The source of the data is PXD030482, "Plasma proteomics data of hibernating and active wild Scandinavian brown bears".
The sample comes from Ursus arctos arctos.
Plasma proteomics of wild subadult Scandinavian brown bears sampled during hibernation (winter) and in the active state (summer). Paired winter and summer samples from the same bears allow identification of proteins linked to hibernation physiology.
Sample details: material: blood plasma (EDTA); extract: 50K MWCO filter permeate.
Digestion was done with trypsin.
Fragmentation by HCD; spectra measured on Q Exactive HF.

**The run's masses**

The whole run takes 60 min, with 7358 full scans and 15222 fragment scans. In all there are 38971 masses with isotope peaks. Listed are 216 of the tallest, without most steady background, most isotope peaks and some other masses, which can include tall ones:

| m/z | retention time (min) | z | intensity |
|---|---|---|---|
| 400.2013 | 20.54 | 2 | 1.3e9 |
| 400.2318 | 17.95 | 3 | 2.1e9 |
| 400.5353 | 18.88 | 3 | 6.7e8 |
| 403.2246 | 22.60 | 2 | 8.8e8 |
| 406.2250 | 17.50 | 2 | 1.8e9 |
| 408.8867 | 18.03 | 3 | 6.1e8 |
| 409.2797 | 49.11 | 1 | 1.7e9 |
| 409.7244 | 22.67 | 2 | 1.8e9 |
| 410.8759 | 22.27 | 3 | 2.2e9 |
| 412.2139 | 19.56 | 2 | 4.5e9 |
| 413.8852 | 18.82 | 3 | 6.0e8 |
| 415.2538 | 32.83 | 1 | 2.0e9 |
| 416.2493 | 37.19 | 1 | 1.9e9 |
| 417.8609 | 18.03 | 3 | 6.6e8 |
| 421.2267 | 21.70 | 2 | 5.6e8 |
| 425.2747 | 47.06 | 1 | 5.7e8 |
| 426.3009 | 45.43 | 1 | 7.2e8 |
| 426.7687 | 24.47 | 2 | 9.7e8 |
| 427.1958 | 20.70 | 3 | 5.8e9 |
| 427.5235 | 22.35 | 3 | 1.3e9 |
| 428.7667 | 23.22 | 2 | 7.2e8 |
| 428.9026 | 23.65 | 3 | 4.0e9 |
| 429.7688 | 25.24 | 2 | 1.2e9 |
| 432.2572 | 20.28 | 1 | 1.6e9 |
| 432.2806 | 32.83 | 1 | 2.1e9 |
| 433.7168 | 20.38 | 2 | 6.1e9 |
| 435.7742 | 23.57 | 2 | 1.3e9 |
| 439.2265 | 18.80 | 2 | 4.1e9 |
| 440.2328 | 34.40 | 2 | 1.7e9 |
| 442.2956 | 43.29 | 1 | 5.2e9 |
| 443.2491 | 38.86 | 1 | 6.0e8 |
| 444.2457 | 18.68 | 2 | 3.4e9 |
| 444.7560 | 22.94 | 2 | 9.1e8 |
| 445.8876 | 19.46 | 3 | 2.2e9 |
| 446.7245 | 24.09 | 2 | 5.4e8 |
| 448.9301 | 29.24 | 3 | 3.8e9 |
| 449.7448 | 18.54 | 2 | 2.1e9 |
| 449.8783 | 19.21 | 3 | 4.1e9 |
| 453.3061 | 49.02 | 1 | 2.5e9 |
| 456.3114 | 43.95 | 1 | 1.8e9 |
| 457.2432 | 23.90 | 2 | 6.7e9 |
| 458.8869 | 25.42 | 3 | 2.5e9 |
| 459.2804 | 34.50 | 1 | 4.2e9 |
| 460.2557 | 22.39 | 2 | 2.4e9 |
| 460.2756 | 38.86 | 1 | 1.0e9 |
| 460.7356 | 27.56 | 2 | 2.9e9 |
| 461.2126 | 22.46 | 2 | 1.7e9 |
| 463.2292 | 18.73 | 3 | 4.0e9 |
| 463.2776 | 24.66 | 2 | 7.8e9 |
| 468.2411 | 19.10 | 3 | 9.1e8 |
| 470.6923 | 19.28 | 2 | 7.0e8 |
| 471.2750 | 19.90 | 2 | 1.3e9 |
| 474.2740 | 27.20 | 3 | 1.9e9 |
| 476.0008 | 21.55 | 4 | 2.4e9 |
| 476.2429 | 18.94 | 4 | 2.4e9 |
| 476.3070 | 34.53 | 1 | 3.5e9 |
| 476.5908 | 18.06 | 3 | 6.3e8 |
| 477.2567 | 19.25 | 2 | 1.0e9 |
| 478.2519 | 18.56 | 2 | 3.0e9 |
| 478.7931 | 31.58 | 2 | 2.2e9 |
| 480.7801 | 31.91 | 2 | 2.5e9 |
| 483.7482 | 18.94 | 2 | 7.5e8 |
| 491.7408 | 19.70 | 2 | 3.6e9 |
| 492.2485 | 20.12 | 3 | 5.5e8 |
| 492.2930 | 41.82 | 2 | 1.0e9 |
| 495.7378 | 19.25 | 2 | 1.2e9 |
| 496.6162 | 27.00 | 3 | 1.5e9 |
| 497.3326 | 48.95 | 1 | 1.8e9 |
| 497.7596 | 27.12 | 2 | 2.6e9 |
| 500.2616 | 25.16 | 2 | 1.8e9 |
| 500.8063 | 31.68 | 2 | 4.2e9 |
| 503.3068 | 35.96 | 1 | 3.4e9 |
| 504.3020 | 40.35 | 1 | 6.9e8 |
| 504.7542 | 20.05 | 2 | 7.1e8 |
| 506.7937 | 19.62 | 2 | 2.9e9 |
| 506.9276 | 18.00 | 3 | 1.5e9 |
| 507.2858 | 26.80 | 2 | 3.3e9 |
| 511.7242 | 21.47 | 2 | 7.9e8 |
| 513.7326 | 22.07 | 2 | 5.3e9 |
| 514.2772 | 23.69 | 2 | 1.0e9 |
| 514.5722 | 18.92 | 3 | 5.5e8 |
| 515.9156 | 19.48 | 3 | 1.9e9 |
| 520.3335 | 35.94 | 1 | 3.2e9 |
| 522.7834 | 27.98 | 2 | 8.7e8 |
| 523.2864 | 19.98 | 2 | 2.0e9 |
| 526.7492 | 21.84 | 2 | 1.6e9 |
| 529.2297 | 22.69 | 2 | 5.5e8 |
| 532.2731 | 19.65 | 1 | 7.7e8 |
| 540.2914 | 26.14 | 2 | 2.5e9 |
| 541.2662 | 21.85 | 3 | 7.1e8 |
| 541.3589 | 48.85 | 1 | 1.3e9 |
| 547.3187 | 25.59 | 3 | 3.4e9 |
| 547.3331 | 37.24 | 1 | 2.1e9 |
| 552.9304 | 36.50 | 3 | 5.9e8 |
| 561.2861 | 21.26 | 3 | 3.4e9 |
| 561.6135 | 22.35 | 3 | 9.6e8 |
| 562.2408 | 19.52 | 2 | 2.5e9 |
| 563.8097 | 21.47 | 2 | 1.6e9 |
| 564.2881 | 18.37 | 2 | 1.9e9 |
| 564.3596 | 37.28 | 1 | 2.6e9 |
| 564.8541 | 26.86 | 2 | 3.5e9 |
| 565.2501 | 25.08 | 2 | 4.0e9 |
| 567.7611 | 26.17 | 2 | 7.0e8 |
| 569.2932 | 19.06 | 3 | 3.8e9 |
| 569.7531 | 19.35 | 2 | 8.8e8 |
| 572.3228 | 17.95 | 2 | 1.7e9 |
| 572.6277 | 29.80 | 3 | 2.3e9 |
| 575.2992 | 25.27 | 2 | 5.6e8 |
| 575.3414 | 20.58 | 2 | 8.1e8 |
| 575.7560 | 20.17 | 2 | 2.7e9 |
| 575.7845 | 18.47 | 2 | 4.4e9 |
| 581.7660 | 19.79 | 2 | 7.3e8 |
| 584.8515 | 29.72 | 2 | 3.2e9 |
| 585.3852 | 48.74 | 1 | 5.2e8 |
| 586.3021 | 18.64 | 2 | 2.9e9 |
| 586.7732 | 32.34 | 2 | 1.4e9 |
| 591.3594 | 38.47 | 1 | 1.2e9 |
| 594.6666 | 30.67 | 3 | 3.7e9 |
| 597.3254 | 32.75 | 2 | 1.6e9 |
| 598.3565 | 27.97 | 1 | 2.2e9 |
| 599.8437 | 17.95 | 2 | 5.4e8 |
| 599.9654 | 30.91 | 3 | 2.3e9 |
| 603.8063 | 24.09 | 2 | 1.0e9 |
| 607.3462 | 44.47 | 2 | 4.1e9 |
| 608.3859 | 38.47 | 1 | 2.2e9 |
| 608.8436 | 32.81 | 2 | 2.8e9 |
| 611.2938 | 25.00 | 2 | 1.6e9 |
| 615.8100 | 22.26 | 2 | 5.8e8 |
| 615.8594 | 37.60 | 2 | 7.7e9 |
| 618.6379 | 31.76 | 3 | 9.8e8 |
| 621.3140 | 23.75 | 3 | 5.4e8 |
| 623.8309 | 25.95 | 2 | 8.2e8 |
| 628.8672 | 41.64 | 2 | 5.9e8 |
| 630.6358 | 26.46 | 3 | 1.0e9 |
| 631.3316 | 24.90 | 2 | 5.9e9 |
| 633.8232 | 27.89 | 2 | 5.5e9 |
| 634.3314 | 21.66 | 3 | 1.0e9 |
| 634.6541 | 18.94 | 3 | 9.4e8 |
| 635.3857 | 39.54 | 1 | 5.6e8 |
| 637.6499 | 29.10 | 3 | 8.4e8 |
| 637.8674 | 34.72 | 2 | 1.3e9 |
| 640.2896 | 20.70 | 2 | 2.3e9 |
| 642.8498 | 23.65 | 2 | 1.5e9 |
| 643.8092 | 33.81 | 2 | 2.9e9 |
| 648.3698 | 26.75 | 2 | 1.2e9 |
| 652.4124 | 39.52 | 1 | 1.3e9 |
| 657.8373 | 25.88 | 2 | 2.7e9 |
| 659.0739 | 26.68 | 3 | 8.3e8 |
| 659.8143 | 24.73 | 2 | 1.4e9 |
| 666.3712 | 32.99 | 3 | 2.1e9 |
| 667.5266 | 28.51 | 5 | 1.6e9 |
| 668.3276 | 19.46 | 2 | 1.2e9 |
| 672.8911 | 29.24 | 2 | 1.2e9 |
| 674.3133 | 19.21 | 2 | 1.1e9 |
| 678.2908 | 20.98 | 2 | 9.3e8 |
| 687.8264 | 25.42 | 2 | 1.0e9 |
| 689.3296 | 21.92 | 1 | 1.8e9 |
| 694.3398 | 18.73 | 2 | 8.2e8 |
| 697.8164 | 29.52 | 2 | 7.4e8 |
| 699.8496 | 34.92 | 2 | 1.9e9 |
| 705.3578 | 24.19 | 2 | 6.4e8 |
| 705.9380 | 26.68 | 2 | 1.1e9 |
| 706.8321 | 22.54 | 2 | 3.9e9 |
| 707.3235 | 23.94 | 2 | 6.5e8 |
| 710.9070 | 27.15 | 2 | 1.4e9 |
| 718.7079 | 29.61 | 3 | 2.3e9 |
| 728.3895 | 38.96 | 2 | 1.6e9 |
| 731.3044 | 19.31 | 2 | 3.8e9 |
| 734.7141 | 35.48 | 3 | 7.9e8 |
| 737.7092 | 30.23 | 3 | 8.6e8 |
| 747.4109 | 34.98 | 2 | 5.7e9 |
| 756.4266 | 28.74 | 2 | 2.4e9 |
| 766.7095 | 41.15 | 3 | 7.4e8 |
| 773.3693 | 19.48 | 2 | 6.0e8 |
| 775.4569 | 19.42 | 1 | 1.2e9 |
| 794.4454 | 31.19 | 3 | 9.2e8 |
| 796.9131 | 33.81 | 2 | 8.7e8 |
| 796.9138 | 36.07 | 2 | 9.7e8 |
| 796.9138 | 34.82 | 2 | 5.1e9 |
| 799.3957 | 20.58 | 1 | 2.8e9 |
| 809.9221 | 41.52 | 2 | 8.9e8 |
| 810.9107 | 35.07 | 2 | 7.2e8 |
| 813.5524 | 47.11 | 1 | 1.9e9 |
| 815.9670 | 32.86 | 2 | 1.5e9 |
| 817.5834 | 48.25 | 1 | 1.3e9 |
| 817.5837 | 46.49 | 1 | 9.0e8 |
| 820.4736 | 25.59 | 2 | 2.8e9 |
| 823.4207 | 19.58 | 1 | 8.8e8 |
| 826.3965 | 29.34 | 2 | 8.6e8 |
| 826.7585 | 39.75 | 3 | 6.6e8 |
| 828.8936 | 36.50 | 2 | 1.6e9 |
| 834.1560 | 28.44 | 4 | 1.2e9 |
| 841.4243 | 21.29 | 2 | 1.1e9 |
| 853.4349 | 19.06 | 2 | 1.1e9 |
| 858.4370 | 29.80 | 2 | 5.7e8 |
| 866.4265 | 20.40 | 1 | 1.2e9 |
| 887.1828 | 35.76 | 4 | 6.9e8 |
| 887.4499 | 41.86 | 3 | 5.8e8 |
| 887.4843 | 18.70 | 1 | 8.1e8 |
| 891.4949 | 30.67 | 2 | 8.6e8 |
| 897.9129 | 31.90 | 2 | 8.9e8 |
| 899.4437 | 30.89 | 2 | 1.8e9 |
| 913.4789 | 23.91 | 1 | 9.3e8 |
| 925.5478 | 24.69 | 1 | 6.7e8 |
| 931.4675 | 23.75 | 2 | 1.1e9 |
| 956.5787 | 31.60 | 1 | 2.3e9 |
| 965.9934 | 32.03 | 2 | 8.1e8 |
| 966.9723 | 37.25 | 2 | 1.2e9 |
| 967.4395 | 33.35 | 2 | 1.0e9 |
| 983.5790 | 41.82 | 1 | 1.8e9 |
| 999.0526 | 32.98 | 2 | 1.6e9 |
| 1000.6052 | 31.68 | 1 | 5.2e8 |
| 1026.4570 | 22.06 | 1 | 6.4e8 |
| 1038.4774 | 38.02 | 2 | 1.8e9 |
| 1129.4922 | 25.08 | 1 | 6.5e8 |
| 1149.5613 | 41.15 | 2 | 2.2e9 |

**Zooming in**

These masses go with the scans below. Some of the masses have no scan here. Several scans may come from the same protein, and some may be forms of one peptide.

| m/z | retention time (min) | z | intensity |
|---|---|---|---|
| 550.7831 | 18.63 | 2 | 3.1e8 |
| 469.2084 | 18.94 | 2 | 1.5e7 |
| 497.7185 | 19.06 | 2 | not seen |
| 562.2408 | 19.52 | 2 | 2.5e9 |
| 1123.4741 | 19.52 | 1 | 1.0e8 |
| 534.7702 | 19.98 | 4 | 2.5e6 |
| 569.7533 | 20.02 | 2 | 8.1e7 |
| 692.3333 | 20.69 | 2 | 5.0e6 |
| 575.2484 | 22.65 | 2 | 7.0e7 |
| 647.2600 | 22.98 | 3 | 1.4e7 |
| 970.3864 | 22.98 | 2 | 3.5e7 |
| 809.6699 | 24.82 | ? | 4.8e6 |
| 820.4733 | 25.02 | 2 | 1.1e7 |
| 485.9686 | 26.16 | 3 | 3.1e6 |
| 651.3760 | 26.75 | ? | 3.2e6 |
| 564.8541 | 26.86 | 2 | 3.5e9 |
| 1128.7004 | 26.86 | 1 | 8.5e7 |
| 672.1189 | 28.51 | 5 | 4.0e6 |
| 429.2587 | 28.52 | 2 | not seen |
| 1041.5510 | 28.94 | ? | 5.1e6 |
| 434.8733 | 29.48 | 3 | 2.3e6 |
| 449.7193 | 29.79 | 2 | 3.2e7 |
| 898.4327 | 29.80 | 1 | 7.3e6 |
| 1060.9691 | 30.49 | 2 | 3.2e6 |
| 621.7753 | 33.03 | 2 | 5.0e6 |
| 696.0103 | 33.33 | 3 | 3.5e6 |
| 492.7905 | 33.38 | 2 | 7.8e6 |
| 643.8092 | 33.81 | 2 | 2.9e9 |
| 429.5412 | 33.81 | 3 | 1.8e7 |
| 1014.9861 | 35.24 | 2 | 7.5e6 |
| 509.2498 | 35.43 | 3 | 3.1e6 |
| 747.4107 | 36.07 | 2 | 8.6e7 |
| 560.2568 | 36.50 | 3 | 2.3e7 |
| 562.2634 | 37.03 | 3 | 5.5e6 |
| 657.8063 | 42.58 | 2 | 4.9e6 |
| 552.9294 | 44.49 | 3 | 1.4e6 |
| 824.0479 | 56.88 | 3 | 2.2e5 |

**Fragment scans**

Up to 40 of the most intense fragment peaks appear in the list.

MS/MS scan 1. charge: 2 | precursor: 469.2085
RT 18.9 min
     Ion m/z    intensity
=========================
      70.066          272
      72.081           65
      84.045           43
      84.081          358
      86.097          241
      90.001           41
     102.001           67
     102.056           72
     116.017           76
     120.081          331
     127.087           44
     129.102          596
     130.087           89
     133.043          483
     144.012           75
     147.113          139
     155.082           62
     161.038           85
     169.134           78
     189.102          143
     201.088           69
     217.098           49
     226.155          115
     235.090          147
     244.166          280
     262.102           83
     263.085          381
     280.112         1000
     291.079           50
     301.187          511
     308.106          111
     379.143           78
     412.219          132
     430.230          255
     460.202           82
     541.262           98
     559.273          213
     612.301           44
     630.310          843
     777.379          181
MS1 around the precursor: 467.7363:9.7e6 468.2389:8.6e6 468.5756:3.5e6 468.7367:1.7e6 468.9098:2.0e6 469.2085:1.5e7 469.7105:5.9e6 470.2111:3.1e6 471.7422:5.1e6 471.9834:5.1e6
First choice: C(+57.02)FAEEGPK
Confidence: almost certain
Explained peaks: 147.113 is y1, 244.166 is y2, 301.187 is y3, 430.230 is y4, 559.273 is y5, 630.310 is y6, 777.379 is y7, 308.106 is b2, 379.143 is b3, 129.102 is y1-H2O, 130.087 is y1-NH3, 226.155 is y2-H2O, 412.219 is y4-H2O, 541.262 is y5-H2O, 612.301 is y6-H2O, 133.043 is a1, 280.112 is a2, 460.202 is parent-H2O²⁺, 127.087 is internal-GP-CO, 155.082 is internal-GP, 201.088 is internal-AE, 70.066 is immonium P, 84.045 is immonium E-H2O, 84.081 is immonium K-NH3, 102.056 is immonium E, 120.081 is immonium F

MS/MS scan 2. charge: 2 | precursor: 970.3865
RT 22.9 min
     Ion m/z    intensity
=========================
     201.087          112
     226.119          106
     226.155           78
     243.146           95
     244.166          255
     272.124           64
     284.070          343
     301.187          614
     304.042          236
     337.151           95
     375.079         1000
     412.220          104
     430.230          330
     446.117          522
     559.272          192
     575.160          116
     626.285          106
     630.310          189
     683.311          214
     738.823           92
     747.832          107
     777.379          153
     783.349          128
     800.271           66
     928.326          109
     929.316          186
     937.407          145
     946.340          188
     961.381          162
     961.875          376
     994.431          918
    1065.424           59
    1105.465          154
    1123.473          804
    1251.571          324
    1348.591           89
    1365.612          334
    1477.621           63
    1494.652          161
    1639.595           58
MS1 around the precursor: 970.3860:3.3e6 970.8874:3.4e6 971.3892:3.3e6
Relative to scan 1, this peptide measures about 1002.36 Da heavier. The peaks in common include scan 1's y2, y3, y4, y5, y6 and y7.
First choice: C(+39.99)C(+57.02)AAENKEGC(+57.02)FAEEGPK
Confidence: highly likely
Explained peaks: 244.166 is y2, 301.187 is y3, 430.230 is y4, 559.272 is y5, 630.310 is y6, 777.379 is y7, 937.407 is y8, 994.431 is y9, 1123.473 is y10, 1251.571 is y11, 626.285 is y11²⁺, 1365.612 is y12, 683.311 is y12²⁺, 1494.652 is y13, 747.832 is y13²⁺, 783.349 is y14²⁺, 304.042 is b2, 375.079 is b3, 446.117 is b4, 575.160 is b5, 946.340 is b8, 1639.595 is b14, 226.155 is y2-H2O, 412.220 is y4-H2O, 1105.465 is y10-H2O, 1348.591 is y12-NH3, 1477.621 is y13-NH3, 738.823 is y13-H2O²⁺, 800.271 is b7-NH3, 928.326 is b8-H2O, 929.316 is b8-NH3, 961.381 is parent-H2O²⁺, 961.875 is parent-NH3²⁺, 201.087 is internal-AE, 243.146 is internal-NK, 272.124 is internal-AAE

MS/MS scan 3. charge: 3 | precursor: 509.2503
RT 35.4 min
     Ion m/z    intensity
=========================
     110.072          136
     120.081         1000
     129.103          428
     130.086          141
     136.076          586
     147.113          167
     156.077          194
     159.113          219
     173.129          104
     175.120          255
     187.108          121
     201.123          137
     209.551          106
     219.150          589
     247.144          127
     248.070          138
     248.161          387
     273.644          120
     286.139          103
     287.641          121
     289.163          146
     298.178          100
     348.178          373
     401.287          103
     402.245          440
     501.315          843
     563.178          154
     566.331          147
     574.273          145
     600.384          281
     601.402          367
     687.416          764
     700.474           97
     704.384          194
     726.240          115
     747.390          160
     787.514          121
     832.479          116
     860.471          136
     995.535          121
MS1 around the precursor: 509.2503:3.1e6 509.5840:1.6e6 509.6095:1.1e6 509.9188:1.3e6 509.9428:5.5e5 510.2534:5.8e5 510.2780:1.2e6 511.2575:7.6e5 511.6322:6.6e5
First choice: SC(+57.02)AEDYLSVVLNR
Confidence: almost certain
Explained peaks: 175.120 is y1, 289.163 is y2, 402.245 is y3, 501.315 is y4, 600.384 is y5, 687.416 is y6, 248.070 is b2, 563.178 is b5, 726.240 is b6, 136.076 is immonium Y

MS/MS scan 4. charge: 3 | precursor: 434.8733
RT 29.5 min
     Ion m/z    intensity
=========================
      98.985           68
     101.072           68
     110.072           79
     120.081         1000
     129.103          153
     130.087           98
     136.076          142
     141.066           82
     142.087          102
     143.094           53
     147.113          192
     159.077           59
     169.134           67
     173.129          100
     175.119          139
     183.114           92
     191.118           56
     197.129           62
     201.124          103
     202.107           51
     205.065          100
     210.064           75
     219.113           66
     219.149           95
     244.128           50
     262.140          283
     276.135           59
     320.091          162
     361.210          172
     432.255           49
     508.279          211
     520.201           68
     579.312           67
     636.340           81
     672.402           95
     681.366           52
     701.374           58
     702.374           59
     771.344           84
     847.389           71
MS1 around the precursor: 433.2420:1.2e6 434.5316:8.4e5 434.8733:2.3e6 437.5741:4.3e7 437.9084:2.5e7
First choice: TVM(+15.99)GDFGAFVDK
Confidence: almost certain
Explained peaks: 147.113 is y1, 262.140 is y2, 361.210 is y3, 508.279 is y4, 579.312 is y5, 636.340 is y6, 201.124 is b2, 520.201 is b5, 129.103 is y1-H2O, 130.087 is y1-NH3, 244.128 is y2-H2O, 183.114 is b2-H2O, 173.129 is a2, 191.118 is internal-AF-CO, 205.065 is internal-M(+15.99)G, 219.113 is internal-AF, 276.135 is internal-FGA, 320.091 is internal-M(+15.99)GD, 120.081 is immonium F

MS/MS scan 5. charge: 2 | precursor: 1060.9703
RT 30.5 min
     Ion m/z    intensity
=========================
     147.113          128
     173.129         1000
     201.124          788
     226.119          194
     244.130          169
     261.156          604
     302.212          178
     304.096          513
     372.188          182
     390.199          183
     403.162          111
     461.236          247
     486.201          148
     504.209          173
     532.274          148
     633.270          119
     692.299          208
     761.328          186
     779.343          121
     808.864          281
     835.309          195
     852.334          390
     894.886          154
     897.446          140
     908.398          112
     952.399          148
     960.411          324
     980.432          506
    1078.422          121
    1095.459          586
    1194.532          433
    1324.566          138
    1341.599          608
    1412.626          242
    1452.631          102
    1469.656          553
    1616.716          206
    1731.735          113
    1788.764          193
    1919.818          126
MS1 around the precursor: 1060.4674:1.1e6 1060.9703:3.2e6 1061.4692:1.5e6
First choice: TVMGDFGAFVDKC(+57.02)C(+57.02)AAENK picked at isotope +1
Confidence: almost certain
Explained peaks: 147.113 is y1, 261.156 is y2, 390.199 is y3, 461.236 is y4, 532.274 is y5, 692.299 is y6, 852.334 is y7, 980.432 is y8, 1095.459 is y9, 1194.532 is y10, 1341.599 is y11, 1412.626 is y12, 1469.656 is y13, 1616.716 is y14, 808.864 is y14²⁺, 1731.735 is y15, 1788.764 is y16, 894.886 is y16²⁺, 1919.818 is y17, 960.411 is y17²⁺, 201.124 is b2, 504.209 is b5, 779.343 is b8, 244.130 is y2-NH3, 372.188 is y3-H2O, 835.309 is y7-NH3, 1078.422 is y9-NH3, 1324.566 is y11-NH3, 1452.631 is y13-NH3, 486.201 is b5-H2O, 633.270 is b6-H2O, 761.328 is b8-H2O, 908.398 is b9-H2O, 173.129 is a2, 304.096 is internal-MGD, 403.162 is internal-VMGD

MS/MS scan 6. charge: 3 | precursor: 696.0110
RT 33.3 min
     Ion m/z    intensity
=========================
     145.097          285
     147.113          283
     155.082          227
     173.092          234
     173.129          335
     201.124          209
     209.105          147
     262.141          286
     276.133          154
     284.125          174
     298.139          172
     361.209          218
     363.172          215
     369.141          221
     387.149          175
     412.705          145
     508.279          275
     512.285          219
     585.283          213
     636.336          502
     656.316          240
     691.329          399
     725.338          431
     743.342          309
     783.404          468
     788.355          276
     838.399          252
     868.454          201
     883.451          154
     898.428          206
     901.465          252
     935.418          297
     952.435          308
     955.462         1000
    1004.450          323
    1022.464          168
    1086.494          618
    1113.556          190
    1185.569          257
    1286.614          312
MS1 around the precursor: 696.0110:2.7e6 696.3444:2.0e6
Relative to scan 4, this peptide measures about 783.41 Da heavier. Recurring here: that scan's y1, y2, y3, y4 and y6.
First choice: ATEEQLKTVMGDFGAFVDK
Confidence: almost certain
Explained peaks: 147.113 is y1, 262.141 is y2, 361.209 is y3, 508.279 is y4, 636.336 is y6, 783.404 is y7, 898.428 is y8, 955.462 is y9, 1086.494 is y10, 1185.569 is y11, 1286.614 is y12, 173.092 is b2, 901.465 is b8, 155.082 is b2-H2O, 284.125 is b3-H2O, 883.451 is b8-H2O, 1113.556 is b10-H2O, 145.097 is a2, 276.133 is internal-FGA, 369.141 is internal-EEQ-H2O, 387.149 is internal-EEQ
Probable second peptide in the scan: SLYHSEAFSINFGDTEAAK/3 at m/z 696.33, with 201.124 is b2, 691.329 is y7, 788.355 is b7, 838.399 is y8, 952.435 is y9, 1022.464 is b9

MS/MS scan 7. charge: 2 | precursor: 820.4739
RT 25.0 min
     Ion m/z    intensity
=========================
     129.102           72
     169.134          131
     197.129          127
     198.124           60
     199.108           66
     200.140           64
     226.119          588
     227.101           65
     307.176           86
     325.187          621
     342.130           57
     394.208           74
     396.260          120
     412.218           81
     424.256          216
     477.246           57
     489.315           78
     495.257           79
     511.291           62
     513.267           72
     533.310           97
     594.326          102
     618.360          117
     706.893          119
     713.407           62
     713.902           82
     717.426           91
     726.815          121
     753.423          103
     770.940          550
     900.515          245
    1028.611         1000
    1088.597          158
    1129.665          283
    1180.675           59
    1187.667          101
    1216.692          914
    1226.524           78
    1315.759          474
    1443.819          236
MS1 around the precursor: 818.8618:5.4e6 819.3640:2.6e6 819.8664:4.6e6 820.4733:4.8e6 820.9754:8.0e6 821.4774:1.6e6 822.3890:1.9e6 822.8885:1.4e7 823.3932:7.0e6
First choice: VPQVSTPTLVEVSRK
Confidence: almost certain
Explained peaks: 489.315 is y4, 618.360 is y5, 717.426 is y6, 1028.611 is y9, 1129.665 is y10, 1216.692 is y11, 1315.759 is y12, 1443.819 is y13, 770.940 is y14²⁺, 197.129 is b2, 325.187 is b3, 424.256 is b4, 511.291 is b5, 129.102 is y1-H2O, 713.407 is y13-H2O²⁺, 713.902 is y13-NH3²⁺, 307.176 is b3-H2O, 594.326 is b6-H2O, 169.134 is a2, 396.260 is a4, 198.124 is internal-PQ-CO, 199.108 is internal-TP, 226.119 is internal-PQ, 412.218 is internal-PQVS, 513.267 is internal-PQVST

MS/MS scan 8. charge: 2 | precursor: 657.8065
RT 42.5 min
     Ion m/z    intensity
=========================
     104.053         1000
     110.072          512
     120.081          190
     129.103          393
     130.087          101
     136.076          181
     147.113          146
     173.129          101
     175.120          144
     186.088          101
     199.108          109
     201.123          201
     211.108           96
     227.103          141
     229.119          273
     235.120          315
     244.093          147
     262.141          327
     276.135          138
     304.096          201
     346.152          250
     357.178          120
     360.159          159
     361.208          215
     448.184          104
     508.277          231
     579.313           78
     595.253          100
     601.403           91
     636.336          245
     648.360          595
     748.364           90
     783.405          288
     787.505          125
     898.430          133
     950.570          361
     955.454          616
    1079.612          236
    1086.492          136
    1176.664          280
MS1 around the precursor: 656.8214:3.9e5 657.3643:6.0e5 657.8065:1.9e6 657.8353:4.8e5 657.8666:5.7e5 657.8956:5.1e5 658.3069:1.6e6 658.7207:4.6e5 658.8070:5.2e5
Relative to scan 4, this peptide measures about 12.00 Da heavier. The peaks in common include scan 4's y1, y2, y3, y4, y5 and y6.
First choice: (+27.99)-TVMGDFGAFVDK
Confidence: more likely than not
Competing matches: T(+27.99)VMGDFGAFVDK - less likely
Positional isomers that this scan does not fully resolve.
Explained peaks, taking the likeliest candidate: 147.113 is y1, 262.141 is y2, 361.208 is y3, 508.277 is y4, 579.313 is y5, 636.336 is y6, 783.405 is y7, 898.430 is y8, 955.454 is y9, 1086.492 is y10, 229.119 is b2, 360.159 is b3, 129.103 is y1-H2O, 130.087 is y1-NH3, 211.108 is b2-H2O, 201.123 is a2, 276.135 is internal-FGA, 304.096 is internal-MGD, 104.053 is immonium M, 120.081 is immonium F

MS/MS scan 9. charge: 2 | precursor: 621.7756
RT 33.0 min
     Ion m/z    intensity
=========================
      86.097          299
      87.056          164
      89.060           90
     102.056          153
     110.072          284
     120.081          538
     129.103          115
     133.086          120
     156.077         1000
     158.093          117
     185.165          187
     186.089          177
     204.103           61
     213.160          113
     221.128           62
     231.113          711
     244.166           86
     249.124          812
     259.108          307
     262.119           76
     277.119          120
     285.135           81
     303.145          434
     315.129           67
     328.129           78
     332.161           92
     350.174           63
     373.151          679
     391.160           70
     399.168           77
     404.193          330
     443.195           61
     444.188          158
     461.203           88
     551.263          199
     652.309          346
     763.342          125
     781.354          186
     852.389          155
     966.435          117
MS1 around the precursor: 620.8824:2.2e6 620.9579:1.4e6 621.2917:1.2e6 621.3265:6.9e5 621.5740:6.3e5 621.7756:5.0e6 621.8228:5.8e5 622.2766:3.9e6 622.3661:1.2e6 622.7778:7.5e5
First choice: EFNAETFTFH
Confidence: almost certain
Explained peaks: 156.077 is y1, 303.145 is y2, 404.193 is y3, 551.263 is y4, 652.309 is y5, 781.354 is y6, 852.389 is y7, 966.435 is y8, 277.119 is b2, 391.160 is b3, 285.135 is y2-H2O, 763.342 is y6-H2O, 259.108 is b2-H2O, 373.151 is b3-H2O, 444.188 is b4-H2O, 102.056 is a1, 249.124 is a2, 158.093 is internal-NA-CO, 186.089 is internal-NA, 262.119 is internal-FN, 315.129 is internal-NAE, 332.161 is internal-TFT-H2O, 350.174 is internal-TFT, 87.056 is immonium N, 110.072 is immonium H, 120.081 is immonium F

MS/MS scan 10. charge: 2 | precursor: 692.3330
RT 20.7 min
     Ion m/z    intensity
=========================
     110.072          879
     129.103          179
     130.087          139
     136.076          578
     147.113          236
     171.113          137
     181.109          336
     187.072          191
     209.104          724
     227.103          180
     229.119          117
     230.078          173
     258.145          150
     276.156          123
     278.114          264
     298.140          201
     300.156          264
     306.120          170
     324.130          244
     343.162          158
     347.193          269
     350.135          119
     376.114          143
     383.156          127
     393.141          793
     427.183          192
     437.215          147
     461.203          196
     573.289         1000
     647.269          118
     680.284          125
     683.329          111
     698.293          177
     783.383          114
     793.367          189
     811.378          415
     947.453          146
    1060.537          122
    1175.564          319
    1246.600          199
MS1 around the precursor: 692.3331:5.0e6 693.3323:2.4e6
First choice: HADLC(+57.02)TLPEAEK
Confidence: almost certain
Explained peaks: 147.113 is y1, 276.156 is y2, 347.193 is y3, 573.289 is y5, 947.453 is y8, 1060.537 is y9, 1175.564 is y10, 1246.600 is y11, 209.104 is b2, 324.130 is b3, 437.215 is b4, 698.293 is b6, 811.378 is b7, 129.103 is y1-H2O, 130.087 is y1-NH3, 258.145 is y2-H2O, 306.120 is b3-H2O, 680.284 is b6-H2O, 793.367 is b7-H2O, 181.109 is a2, 783.383 is a7, 683.329 is parent-H2O²⁺, 187.072 is internal-AD, 227.103 is internal-PE, 229.119 is internal-DL, 298.140 is internal-PEA, 300.156 is internal-ADL, 427.183 is internal-PEAE, 110.072 is immonium H

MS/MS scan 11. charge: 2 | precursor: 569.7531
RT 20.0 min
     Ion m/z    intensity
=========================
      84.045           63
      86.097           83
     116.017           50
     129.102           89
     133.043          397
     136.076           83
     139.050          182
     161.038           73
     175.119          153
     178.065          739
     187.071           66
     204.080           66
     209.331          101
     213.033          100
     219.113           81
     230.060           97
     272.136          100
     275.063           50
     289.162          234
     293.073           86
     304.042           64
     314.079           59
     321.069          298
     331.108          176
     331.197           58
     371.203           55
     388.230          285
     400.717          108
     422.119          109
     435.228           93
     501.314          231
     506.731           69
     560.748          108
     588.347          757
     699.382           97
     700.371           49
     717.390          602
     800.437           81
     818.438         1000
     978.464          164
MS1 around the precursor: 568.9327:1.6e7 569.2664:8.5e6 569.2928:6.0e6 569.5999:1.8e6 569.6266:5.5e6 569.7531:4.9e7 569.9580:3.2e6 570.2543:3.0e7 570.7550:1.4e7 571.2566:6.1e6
First choice: C(+57.02)C(+57.02)TESLVNR
Confidence: almost certain
Explained peaks: 175.119 is y1, 289.162 is y2, 388.230 is y3, 501.314 is y4, 588.347 is y5, 717.390 is y6, 818.438 is y7, 978.464 is y8, 321.069 is b2, 422.119 is b3, 272.136 is y2-NH3, 371.203 is y3-NH3, 699.382 is y6-H2O, 400.717 is y7-H2O²⁺, 133.043 is a1, 293.073 is a2, 560.748 is parent-H2O²⁺, 84.045 is immonium E-H2O, 86.097 is immonium L/I

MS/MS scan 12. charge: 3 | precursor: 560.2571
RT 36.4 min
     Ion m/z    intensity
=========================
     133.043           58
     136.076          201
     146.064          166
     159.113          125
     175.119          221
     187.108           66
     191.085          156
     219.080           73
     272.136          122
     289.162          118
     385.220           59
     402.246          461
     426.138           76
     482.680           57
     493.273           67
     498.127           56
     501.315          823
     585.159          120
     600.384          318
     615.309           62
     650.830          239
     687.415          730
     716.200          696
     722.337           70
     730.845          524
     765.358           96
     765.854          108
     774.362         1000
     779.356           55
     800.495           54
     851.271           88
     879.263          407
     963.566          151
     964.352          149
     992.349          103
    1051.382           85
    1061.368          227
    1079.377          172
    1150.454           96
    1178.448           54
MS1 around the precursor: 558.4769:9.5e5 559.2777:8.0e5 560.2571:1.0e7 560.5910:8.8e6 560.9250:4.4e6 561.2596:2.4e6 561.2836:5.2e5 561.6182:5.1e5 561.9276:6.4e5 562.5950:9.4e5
Against scan 3, this peptide measures about 153.02 Da heavier. Shared peaks include that scan's y1, y2, y3, y4, y5 and y6. Moved by the same mass: that scan's b5 to 716.200 (b6 here), b6 to 879.263 (b7 here).
First choice: MSC(+57.02)AEDYLSVVLNR, carrying a sodium ion in place of a proton (+21.982 Da) at an undetermined site
Confidence: highly likely
Explained peaks: 175.119 is y1, 289.162 is y2, 402.246 is y3, 501.315 is y4, 600.384 is y5, 687.415 is y6, 800.495 is y7, 963.566 is y8, 615.309 is y10²⁺, 650.830 is y11²⁺, 730.845 is y12²⁺, 774.362 is y13²⁺, 219.080 is b2, 716.200 is b6, 879.263 is b7, 992.349 is b8, 1079.377 is b9, 1178.448 is b10, 272.136 is y2-NH3, 385.220 is y3-NH3, 722.337 is y12-NH3²⁺, 765.358 is y13-H2O²⁺, 765.854 is y13-NH3²⁺, 1061.368 is b9-H2O, 191.085 is a2, 851.271 is a7, 964.352 is a8, 1051.382 is a9, 1150.454 is a10, 159.113 is internal-SV-CO, 187.108 is internal-SV, 498.127 is internal-C(+57.02)AE(+21.98)D, 133.043 is immonium C(cam), 136.076 is immonium Y

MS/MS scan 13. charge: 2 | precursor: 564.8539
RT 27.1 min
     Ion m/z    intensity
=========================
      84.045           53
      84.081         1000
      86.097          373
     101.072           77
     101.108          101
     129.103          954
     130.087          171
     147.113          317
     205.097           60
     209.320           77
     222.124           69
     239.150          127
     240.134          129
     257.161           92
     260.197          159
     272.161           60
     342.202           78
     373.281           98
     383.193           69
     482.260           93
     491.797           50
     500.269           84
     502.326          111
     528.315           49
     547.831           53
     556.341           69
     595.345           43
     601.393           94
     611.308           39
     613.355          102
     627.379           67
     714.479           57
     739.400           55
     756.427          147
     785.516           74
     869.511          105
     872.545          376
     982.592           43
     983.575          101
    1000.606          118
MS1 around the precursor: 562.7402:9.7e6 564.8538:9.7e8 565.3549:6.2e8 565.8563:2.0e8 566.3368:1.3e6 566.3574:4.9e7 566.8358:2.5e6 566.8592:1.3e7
First choice: KQSALVELLK
Confidence: almost certain
Explained peaks: 147.113 is y1, 260.197 is y2, 373.281 is y3, 502.326 is y4, 601.393 is y5, 714.479 is y6, 785.516 is y7, 872.545 is y8, 1000.606 is y9, 257.161 is b2, 528.315 is b5, 627.379 is b6, 756.427 is b7, 869.511 is b8, 982.592 is b9, 491.797 is b9²⁺, 129.103 is y1-H2O, 130.087 is y1-NH3, 983.575 is y9-NH3, 239.150 is b2-H2O, 240.134 is b2-NH3, 739.400 is b7-NH3, 101.108 is a1, 556.341 is parent-NH3²⁺, 272.161 is internal-SAL, 342.202 is internal-LVE, 84.045 is immonium E-H2O, 84.081 is immonium K-NH3, 86.097 is immonium L/I, 101.072 is immonium Q

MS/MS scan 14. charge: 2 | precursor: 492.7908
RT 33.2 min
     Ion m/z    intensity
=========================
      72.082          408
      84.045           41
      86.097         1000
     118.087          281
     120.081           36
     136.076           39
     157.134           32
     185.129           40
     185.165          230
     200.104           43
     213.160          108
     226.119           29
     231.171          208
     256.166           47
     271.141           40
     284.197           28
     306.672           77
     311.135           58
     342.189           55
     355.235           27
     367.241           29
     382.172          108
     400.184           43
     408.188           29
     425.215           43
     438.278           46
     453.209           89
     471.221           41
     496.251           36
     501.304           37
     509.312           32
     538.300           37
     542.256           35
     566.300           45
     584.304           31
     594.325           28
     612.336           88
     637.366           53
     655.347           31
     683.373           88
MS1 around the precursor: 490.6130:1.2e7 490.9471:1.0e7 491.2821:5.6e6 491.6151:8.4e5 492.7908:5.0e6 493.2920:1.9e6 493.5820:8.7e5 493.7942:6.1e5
First choice: LVAT(+27.99)AQAALV
Confidence: more likely than not
Explained peaks: 118.087 is y1, 231.171 is y2, 501.304 is y5, 213.160 is b2, 284.197 is b3, 612.336 is b6, 683.373 is b7, 355.235 is y4-H2O, 594.325 is b6-H2O, 185.165 is a2, 157.134 is internal-AL-CO, 185.129 is internal-AL, 200.104 is internal-AQ, 256.166 is internal-AAL, 271.141 is internal-AQA, 400.184 is internal-AT(+27.99)AQ, 72.082 is immonium V, 84.045 is immonium Q-NH3, 86.097 is immonium L/I

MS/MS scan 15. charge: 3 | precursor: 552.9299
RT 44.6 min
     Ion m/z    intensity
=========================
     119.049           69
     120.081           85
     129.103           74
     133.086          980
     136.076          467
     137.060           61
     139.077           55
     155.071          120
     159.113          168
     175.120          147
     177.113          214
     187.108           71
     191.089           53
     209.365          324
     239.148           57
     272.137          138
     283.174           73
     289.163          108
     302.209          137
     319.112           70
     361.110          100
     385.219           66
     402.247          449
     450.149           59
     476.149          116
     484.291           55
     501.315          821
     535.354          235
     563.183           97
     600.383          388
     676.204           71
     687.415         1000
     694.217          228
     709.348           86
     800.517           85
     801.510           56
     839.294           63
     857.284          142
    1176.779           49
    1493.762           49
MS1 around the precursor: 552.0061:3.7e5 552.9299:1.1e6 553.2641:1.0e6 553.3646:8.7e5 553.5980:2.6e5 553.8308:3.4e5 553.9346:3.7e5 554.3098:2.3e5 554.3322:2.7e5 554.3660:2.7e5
Compared with scan 12, this peptide measures about 21.98 Da lighter. The peaks in common include that scan's y1, y2, y3, y4, y5 and y6. Moved by the same mass: scan 12's b6 to 694.217, b7 to 857.284.
First choice: MSC(+57.02)AEDYLSVVLNR
Confidence: almost certain
Explained peaks: 175.120 is y1, 289.163 is y2, 402.247 is y3, 501.315 is y4, 600.383 is y5, 687.415 is y6, 450.149 is b4, 694.217 is b6, 857.284 is b7, 272.137 is y2-NH3, 385.219 is y3-NH3, 484.291 is y4-NH3, 676.204 is b6-H2O, 159.113 is internal-SV-CO, 187.108 is internal-SV, 476.149 is internal-C(+57.02)AED, 136.076 is immonium Y

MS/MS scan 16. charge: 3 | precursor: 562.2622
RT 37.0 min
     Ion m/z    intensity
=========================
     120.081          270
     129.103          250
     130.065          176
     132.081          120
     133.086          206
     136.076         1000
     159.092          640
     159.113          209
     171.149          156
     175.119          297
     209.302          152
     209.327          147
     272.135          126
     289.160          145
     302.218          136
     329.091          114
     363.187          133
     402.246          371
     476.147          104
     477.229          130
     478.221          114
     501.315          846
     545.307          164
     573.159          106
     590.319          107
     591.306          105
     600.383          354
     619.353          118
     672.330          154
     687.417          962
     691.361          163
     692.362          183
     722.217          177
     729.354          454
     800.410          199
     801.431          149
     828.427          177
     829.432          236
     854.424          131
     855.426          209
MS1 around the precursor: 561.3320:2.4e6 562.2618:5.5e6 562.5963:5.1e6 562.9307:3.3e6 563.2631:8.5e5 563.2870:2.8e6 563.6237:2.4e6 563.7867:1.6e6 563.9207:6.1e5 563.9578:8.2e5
Compared with scan 15, the neutral mass is about 28.00 Da heavier. Shared peaks include that scan's y1, y2, y3, y4, y5 and y6. Moved by the same mass: that scan's b6 to 722.217.
First choice: MS(+27.99)C(+57.02)AEDYLSVVLNR
Confidence: about even
Competing matches: (+27.99)-MSC(+57.02)AEDYLSVVLNR - less likely
Positional isomers that this scan does not fully resolve.
Explained peaks, taking the likeliest candidate: 175.119 is y1, 289.160 is y2, 402.246 is y3, 501.315 is y4, 600.383 is y5, 687.417 is y6, 722.217 is b6, 272.135 is y2-NH3, 476.147 is internal-S(+27.99)C(+57.02)AE, 136.076 is immonium Y

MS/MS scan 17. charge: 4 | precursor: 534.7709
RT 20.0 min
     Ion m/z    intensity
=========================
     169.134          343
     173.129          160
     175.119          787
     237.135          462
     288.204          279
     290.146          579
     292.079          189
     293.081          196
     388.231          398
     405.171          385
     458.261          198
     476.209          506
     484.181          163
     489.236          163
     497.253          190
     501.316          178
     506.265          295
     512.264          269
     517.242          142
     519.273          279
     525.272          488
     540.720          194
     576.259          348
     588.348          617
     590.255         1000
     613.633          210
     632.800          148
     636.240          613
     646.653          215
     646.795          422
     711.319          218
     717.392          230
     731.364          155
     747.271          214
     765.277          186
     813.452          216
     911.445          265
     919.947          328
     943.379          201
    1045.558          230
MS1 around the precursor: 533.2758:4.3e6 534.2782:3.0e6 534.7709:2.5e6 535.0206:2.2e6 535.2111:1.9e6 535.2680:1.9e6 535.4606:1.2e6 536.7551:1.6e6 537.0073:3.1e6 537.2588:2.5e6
Compared with scan 11, the neutral mass is about 997.56 Da heavier. Recurring here: scan 11's y1, y3, y4, y5 and y6.
First choice: TPVSERVTKC(+57.02)C(+57.02)TESLVNR
Confidence: highly likely
Explained peaks: 175.119 is y1, 388.231 is y3, 501.316 is y4, 588.348 is y5, 717.392 is y6, 919.947 is y15²⁺, 613.633 is y15³⁺, 646.653 is y16³⁺

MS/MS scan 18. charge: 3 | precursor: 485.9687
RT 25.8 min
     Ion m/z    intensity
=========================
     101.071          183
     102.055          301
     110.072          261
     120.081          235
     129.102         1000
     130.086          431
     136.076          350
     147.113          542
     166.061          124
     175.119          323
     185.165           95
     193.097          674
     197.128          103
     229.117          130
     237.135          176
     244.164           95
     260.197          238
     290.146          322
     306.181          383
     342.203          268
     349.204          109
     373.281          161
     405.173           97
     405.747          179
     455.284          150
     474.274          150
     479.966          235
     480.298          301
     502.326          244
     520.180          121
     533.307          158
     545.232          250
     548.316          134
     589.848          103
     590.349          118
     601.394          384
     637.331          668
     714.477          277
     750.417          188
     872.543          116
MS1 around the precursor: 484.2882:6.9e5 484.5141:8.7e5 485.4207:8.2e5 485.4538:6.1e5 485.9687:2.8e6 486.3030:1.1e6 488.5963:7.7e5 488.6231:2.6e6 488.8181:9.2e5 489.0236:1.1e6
Compared with scan 13, the neutral mass is about 327.19 Da heavier. Shared peaks include scan 13's y1, y2, y3, y4, y5, y6 and y8.
First choice: QAKKQSALVELLK
Confidence: almost certain
Explained peaks: 147.113 is y1, 260.197 is y2, 373.281 is y3, 502.326 is y4, 601.394 is y5, 714.477 is y6, 872.543 is y8, 129.102 is y1-H2O, 130.086 is y1-NH3, 533.307 is b10-H2O²⁺, 589.848 is b11-H2O²⁺, 590.349 is b11-NH3²⁺, 101.071 is a1, 479.966 is parent-H2O³⁺, 480.298 is parent-NH3³⁺, 342.203 is internal-LVE, 455.284 is internal-LVEL, 102.055 is immonium E

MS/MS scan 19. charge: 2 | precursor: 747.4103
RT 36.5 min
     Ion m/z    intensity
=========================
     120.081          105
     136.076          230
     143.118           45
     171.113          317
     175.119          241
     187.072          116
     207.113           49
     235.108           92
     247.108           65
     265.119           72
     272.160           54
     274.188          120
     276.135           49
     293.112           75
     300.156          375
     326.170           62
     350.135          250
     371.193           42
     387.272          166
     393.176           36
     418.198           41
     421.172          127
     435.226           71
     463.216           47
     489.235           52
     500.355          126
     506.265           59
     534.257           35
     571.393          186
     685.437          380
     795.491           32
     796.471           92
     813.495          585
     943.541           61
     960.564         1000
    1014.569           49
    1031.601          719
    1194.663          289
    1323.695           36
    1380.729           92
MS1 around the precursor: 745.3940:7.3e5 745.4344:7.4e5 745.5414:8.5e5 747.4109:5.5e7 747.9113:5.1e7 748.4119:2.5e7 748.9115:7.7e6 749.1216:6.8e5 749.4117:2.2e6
First choice: LGEYAFQNALLVR
Confidence: almost certain
Explained peaks: 175.119 is y1, 274.188 is y2, 387.272 is y3, 500.355 is y4, 571.393 is y5, 685.437 is y6, 813.495 is y7, 960.564 is y8, 1031.601 is y9, 1194.663 is y10, 1380.729 is y12, 171.113 is b2, 300.156 is b3, 463.216 is b4, 534.257 is b5, 796.471 is y7-NH3, 943.541 is y8-NH3, 1014.569 is y9-NH3, 143.118 is a2, 272.160 is a3, 435.226 is a4, 506.265 is a5, 187.072 is internal-GE, 207.113 is internal-YA-CO, 235.108 is internal-YA, 265.119 is internal-EY-CO, 276.135 is internal-FQ, 293.112 is internal-EY, 350.135 is internal-GEY, 421.172 is internal-GEYA, 120.081 is immonium F, 136.076 is immonium Y

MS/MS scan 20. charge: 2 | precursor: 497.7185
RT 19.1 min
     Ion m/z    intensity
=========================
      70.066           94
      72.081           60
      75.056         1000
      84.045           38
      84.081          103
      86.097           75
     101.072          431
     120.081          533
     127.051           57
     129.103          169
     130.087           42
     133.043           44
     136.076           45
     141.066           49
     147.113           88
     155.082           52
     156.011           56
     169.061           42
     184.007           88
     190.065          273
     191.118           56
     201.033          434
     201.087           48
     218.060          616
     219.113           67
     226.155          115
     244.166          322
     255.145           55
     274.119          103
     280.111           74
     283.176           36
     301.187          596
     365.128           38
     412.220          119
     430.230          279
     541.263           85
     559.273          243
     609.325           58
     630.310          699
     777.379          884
Compared with scan 1, this peptide measures about 57.02 Da heavier. Shared peaks include that scan's y1, y2, y3, y4, y5, y6 and y7. Shifted by that mass: that scan's b2 to 365.128 (b3 here).
First choice: GC(+57.02)FAEEGPK
Confidence: almost certain
Explained peaks: 147.113 is y1, 244.166 is y2, 301.187 is y3, 430.230 is y4, 559.273 is y5, 630.310 is y6, 777.379 is y7, 218.060 is b2, 365.128 is b3, 129.103 is y1-H2O, 130.087 is y1-NH3, 226.155 is y2-H2O, 283.176 is y3-H2O, 412.220 is y4-H2O, 541.263 is y5-H2O, 190.065 is a2, 155.082 is internal-GP, 191.118 is internal-FA-CO, 201.087 is internal-AE, 219.113 is internal-FA, 70.066 is immonium P, 84.045 is immonium E-H2O, 84.081 is immonium K-NH3, 120.081 is immonium F, 133.043 is immonium C(cam)

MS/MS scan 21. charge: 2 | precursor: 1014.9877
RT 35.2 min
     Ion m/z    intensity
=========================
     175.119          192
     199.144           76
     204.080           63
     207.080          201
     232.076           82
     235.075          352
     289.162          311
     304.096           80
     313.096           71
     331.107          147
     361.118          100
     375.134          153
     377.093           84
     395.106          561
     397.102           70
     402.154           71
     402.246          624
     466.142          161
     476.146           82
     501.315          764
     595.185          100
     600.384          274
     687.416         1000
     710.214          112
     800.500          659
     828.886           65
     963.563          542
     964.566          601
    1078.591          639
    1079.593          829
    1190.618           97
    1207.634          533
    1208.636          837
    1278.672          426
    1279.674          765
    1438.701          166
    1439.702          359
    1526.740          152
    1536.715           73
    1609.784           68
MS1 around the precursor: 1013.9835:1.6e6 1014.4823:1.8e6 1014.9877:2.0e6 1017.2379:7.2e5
Compared with scan 15, this peptide measures about 372.19 Da heavier. Shared peaks include that scan's y1, y2, y3, y4, y5 and y6.
First choice: SERMSC(+57.02)AEDYLSVVLNR
Confidence: highly likely
Explained peaks: 175.119 is y1, 289.162 is y2, 402.246 is y3, 501.315 is y4, 600.384 is y5, 687.416 is y6, 800.500 is y7, 963.563 is y8, 1078.591 is y9, 1207.634 is y10, 1278.672 is y11, 1438.701 is y12, 828.886 is y14²⁺, 1190.618 is y10-NH3, 199.144 is internal-VV, 204.080 is internal-C(+57.02)A-CO, 232.076 is internal-C(+57.02)A, 361.118 is internal-C(+57.02)AE, 476.146 is internal-C(+57.02)AED, 964.566 is y8+i, 1079.593 is y9+i

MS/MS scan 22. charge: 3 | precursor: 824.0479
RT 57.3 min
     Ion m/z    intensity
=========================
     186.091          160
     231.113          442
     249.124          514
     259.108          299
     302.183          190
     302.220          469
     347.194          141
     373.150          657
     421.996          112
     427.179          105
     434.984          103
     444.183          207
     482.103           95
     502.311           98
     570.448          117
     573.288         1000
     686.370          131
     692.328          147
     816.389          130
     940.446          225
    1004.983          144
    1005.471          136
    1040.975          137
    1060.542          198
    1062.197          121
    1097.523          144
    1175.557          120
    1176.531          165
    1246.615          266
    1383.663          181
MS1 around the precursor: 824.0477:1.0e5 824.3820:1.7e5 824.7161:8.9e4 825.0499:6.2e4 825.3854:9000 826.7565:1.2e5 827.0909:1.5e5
Compared with scan 10, the neutral mass is about 1086.47 Da heavier. The peaks in common include that scan's y3, y5, y9, y10 and y11.
First choice: EFNAETFTFHADLC(+57.02)TLPEAEK
Confidence: almost certain
Explained peaks: 347.194 is y3, 573.288 is y5, 686.370 is y6, 1060.542 is y9, 1175.557 is y10, 1246.615 is y11, 1383.663 is y12, 692.328 is y12²⁺, 816.389 is y14²⁺, 940.446 is y16²⁺, 1004.983 is y17²⁺, 1097.523 is y19²⁺, 259.108 is b2-H2O, 373.150 is b3-H2O, 444.183 is b4-H2O, 249.124 is a2

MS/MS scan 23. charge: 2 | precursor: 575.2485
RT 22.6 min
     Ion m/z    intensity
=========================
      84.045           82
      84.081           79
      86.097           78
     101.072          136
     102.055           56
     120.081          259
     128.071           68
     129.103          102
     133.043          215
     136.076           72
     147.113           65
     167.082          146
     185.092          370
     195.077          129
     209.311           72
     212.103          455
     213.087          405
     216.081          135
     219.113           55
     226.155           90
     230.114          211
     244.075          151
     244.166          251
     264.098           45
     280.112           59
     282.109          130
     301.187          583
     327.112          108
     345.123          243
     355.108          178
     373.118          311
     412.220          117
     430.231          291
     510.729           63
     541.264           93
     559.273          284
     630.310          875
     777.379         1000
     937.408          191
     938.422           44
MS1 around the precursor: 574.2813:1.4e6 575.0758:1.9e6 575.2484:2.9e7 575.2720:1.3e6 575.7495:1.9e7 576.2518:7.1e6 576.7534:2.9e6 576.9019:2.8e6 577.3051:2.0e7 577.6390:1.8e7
Relative to scan 20, this peptide measures about 155.06 Da heavier. Shared peaks include scan 20's y1, y2, y3, y4, y5, y6 and y7. Shifted by that mass: that scan's b2 to 373.118 (b3 here).
First choice: (+26.02)-EGC(+57.02)FAEEGPK
Confidence: more likely than not
Explained peaks: 147.113 is y1, 244.166 is y2, 301.187 is y3, 430.231 is y4, 559.273 is y5, 630.310 is y6, 777.379 is y7, 937.408 is y8, 213.087 is b2, 373.118 is b3, 129.103 is y1-H2O, 226.155 is y2-H2O, 412.220 is y4-H2O, 541.264 is y5-H2O, 195.077 is b2-H2O, 355.108 is b3-H2O, 128.071 is a1, 185.092 is a2, 345.123 is a3, 219.113 is internal-FA, 84.045 is immonium E-H2O, 84.081 is immonium K-NH3, 102.055 is immonium E, 120.081 is immonium F, 133.043 is immonium C(cam)

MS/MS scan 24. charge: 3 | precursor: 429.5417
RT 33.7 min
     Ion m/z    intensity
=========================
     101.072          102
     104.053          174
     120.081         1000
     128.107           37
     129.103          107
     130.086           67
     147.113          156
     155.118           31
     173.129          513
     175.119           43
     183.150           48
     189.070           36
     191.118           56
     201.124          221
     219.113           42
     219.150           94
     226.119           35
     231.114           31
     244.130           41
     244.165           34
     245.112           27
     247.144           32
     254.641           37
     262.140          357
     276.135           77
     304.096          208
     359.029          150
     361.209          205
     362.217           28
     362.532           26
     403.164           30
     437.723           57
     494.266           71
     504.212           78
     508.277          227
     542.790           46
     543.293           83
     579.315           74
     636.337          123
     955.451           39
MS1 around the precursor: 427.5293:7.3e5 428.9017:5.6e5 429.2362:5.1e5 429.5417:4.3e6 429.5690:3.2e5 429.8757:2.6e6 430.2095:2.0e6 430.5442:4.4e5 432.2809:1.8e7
Compared with scan 4, the neutral mass is about 15.99 Da lighter. Shared peaks include scan 4's b2, y1, y2, y3, y4, y5 and y6. Shifted by that mass: that scan's b5 to 504.212.
First choice: TVMGDFGAFVDK
Confidence: almost certain
Explained peaks: 147.113 is y1, 262.140 is y2, 361.209 is y3, 508.277 is y4, 254.641 is y4²⁺, 579.315 is y5, 636.337 is y6, 955.451 is y9, 201.124 is b2, 504.212 is b5, 129.103 is y1-H2O, 130.086 is y1-NH3, 244.130 is y2-H2O, 245.112 is y2-NH3, 173.129 is a2, 189.070 is internal-MG, 191.118 is internal-AF-CO, 219.113 is internal-AF, 219.150 is internal-FV-CO, 231.114 is internal-VM, 247.144 is internal-FV, 276.135 is internal-FGA, 304.096 is internal-MGD, 403.164 is internal-VMGD, 104.053 is immonium M, 120.081 is immonium F

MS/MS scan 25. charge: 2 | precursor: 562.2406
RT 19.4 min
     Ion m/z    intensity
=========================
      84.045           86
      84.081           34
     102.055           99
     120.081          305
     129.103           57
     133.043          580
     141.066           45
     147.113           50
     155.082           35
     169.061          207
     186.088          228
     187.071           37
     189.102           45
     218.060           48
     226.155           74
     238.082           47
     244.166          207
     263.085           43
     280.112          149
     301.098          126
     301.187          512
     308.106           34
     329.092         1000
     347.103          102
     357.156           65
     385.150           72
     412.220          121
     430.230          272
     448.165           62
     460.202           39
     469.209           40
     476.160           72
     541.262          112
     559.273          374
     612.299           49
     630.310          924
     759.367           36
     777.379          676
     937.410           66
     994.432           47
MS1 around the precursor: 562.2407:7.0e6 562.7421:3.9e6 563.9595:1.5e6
Compared with scan 20, the neutral mass is about 129.04 Da heavier. Recurring here: scan 20's y1, y2, y3, y4, y5, y6 and y7. Shifted by that mass: that scan's b2 to 347.103 (b3 here).
First choice: EGC(+57.02)FAEEGPK
Confidence: almost certain
Explained peaks: 147.113 is y1, 244.166 is y2, 301.187 is y3, 430.230 is y4, 559.273 is y5, 630.310 is y6, 777.379 is y7, 937.410 is y8, 469.209 is y8²⁺, 994.432 is y9, 187.071 is b2, 347.103 is b3, 129.103 is y1-H2O, 226.155 is y2-H2O, 412.220 is y4-H2O, 541.262 is y5-H2O, 612.299 is y6-H2O, 759.367 is y7-H2O, 460.202 is y8-H2O²⁺, 169.061 is b2-H2O, 329.092 is b3-H2O, 476.160 is b4-H2O, 102.055 is a1, 155.082 is internal-GP, 218.060 is internal-GC(+57.02), 280.112 is internal-C(+57.02)F-CO, 308.106 is internal-C(+57.02)F, 84.045 is immonium E-H2O, 84.081 is immonium K-NH3, 120.081 is immonium F, 133.043 is immonium C(cam)

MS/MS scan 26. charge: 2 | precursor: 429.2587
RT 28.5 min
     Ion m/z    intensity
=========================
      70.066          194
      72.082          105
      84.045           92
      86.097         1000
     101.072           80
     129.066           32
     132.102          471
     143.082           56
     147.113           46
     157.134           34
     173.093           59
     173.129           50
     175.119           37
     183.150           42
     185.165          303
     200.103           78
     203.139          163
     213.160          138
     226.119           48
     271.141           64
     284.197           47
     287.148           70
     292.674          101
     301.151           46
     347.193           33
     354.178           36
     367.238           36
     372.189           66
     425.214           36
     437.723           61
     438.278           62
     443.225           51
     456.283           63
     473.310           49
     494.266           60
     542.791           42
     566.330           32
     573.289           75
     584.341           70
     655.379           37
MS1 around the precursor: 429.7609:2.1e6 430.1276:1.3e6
First choice: LVATAQAAL
Confidence: almost certain
Explained peaks: 132.102 is y1, 203.139 is y2, 213.160 is b2, 284.197 is b3, 456.283 is b5, 584.341 is b6, 655.379 is b7, 367.238 is b4-H2O, 566.330 is b6-H2O, 185.165 is a2, 143.082 is internal-AA, 173.093 is internal-AT, 200.103 is internal-AQ, 271.141 is internal-AQA, 301.151 is internal-TAQ, 372.189 is internal-ATAQ, 72.082 is immonium V, 84.045 is immonium Q-NH3, 86.097 is immonium L/I, 101.072 is immonium Q

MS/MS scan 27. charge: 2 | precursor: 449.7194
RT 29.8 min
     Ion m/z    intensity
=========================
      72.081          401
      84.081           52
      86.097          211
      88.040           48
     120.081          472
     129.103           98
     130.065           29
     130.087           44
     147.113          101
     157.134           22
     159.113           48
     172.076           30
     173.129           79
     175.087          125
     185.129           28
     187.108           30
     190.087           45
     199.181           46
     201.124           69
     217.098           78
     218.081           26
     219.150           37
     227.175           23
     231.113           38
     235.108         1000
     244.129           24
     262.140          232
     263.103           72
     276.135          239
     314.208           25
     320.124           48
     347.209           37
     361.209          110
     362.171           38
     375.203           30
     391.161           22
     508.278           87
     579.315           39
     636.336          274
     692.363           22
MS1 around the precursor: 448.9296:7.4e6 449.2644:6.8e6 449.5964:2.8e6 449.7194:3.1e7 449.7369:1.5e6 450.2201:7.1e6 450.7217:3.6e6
Compared with scan 24, the neutral mass is about 388.18 Da lighter. The peaks in common include that scan's y1, y2, y3, y4, y5 and y6.
First choice: DFGAFVDK
Confidence: almost certain
Explained peaks: 147.113 is y1, 262.140 is y2, 361.209 is y3, 508.278 is y4, 579.315 is y5, 636.336 is y6, 263.103 is b2, 320.124 is b3, 391.161 is b4, 129.103 is y1-H2O, 130.087 is y1-NH3, 244.129 is y2-H2O, 88.040 is a1, 235.108 is a2, 276.135 is internal-FGA, 362.171 is internal-FVD, 375.203 is internal-GAFV, 72.081 is immonium V, 84.081 is immonium K-NH3, 120.081 is immonium F

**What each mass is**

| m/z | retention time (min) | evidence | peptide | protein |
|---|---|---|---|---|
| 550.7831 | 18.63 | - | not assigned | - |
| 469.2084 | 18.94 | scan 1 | C(+57.02)FAEEGPK | ALB |
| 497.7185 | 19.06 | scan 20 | GC(+57.02)FAEEGPK | ALB |
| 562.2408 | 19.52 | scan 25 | EGC(+57.02)FAEEGPK | ALB |
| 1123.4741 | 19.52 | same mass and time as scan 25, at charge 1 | EGC(+57.02)FAEEGPK | ALB |
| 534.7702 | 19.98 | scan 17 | TPVSERVTKC(+57.02)C(+57.02)TESLVNR | ALB |
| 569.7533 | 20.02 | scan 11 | C(+57.02)C(+57.02)TESLVNR | ALB |
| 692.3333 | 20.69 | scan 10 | HADLC(+57.02)TLPEAEK | ALB |
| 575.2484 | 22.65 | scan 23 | (+26.02)-EGC(+57.02)FAEEGPK (uncertain) | ALB, if the peptide is right |
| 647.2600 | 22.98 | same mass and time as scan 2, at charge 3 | C(+39.99)C(+57.02)AAENKEGC(+57.02)FAEEGPK | ALB |
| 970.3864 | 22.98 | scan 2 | C(+39.99)C(+57.02)AAENKEGC(+57.02)FAEEGPK | ALB |
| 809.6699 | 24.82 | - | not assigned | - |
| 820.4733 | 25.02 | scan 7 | VPQVSTPTLVEVSRK | ALB |
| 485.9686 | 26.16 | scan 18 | QAKKQSALVELLK | ALB |
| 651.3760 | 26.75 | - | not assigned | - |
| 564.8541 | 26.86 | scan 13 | KQSALVELLK | ALB |
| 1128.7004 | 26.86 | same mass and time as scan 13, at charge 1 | KQSALVELLK | ALB |
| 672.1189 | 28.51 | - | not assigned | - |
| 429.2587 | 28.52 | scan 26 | LVATAQAAL | ALB |
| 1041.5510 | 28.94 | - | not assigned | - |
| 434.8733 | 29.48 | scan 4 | TVM(+15.99)GDFGAFVDK | ALB |
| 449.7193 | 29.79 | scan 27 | DFGAFVDK | ALB |
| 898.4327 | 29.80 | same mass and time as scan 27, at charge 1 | DFGAFVDK | ALB |
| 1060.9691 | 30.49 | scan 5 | TVMGDFGAFVDKC(+57.02)C(+57.02)AAENK picked at isotope +1 | ALB |
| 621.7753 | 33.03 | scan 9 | EFNAETFTFH | ALB |
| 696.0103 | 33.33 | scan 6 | ATEEQLKTVMGDFGAFVDK | ALB |
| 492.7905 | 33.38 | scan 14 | LVAT(+27.99)AQAALV (uncertain) | ALB, if the peptide is right |
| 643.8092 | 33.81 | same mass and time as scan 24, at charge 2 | TVMGDFGAFVDK | ALB |
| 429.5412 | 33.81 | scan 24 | TVMGDFGAFVDK | ALB |
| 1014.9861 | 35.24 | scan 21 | SERMSC(+57.02)AEDYLSVVLNR | ALB |
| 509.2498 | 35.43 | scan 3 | SC(+57.02)AEDYLSVVLNR | ALB |
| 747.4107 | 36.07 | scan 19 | LGEYAFQNALLVR | ALB |
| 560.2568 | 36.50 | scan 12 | MSC(+57.02)AEDYLSVVLNR with a sodium ion in place of a proton (+21.982 Da); the site is not settled | ALB |
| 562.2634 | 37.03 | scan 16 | MS(+27.99)C(+57.02)AEDYLSVVLNR (site uncertain) | ALB |
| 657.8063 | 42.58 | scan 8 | (+27.99)-TVMGDFGAFVDK (site uncertain) | ALB |
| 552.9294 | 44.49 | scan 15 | MSC(+57.02)AEDYLSVVLNR | ALB |
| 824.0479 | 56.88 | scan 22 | EFNAETFTFHADLC(+57.02)TLPEAEK | ALB |

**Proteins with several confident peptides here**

- Scans 1, 2, 3, 4, 5, 6, 7, 8, 9, 10, 11, 12, 13, 15, 16, 17, 18, 19, 20, 21, 22, 24, 25, 26 and 27: 21 peptides of Albumin (ALB, A0A384C9B0, Ursus maritimus). These scans cover residues 422-434, 439-453, 467-483, 491-508, 525-558 and 563-607 of its 608 residues. Scans 14 and 23 may belong here too.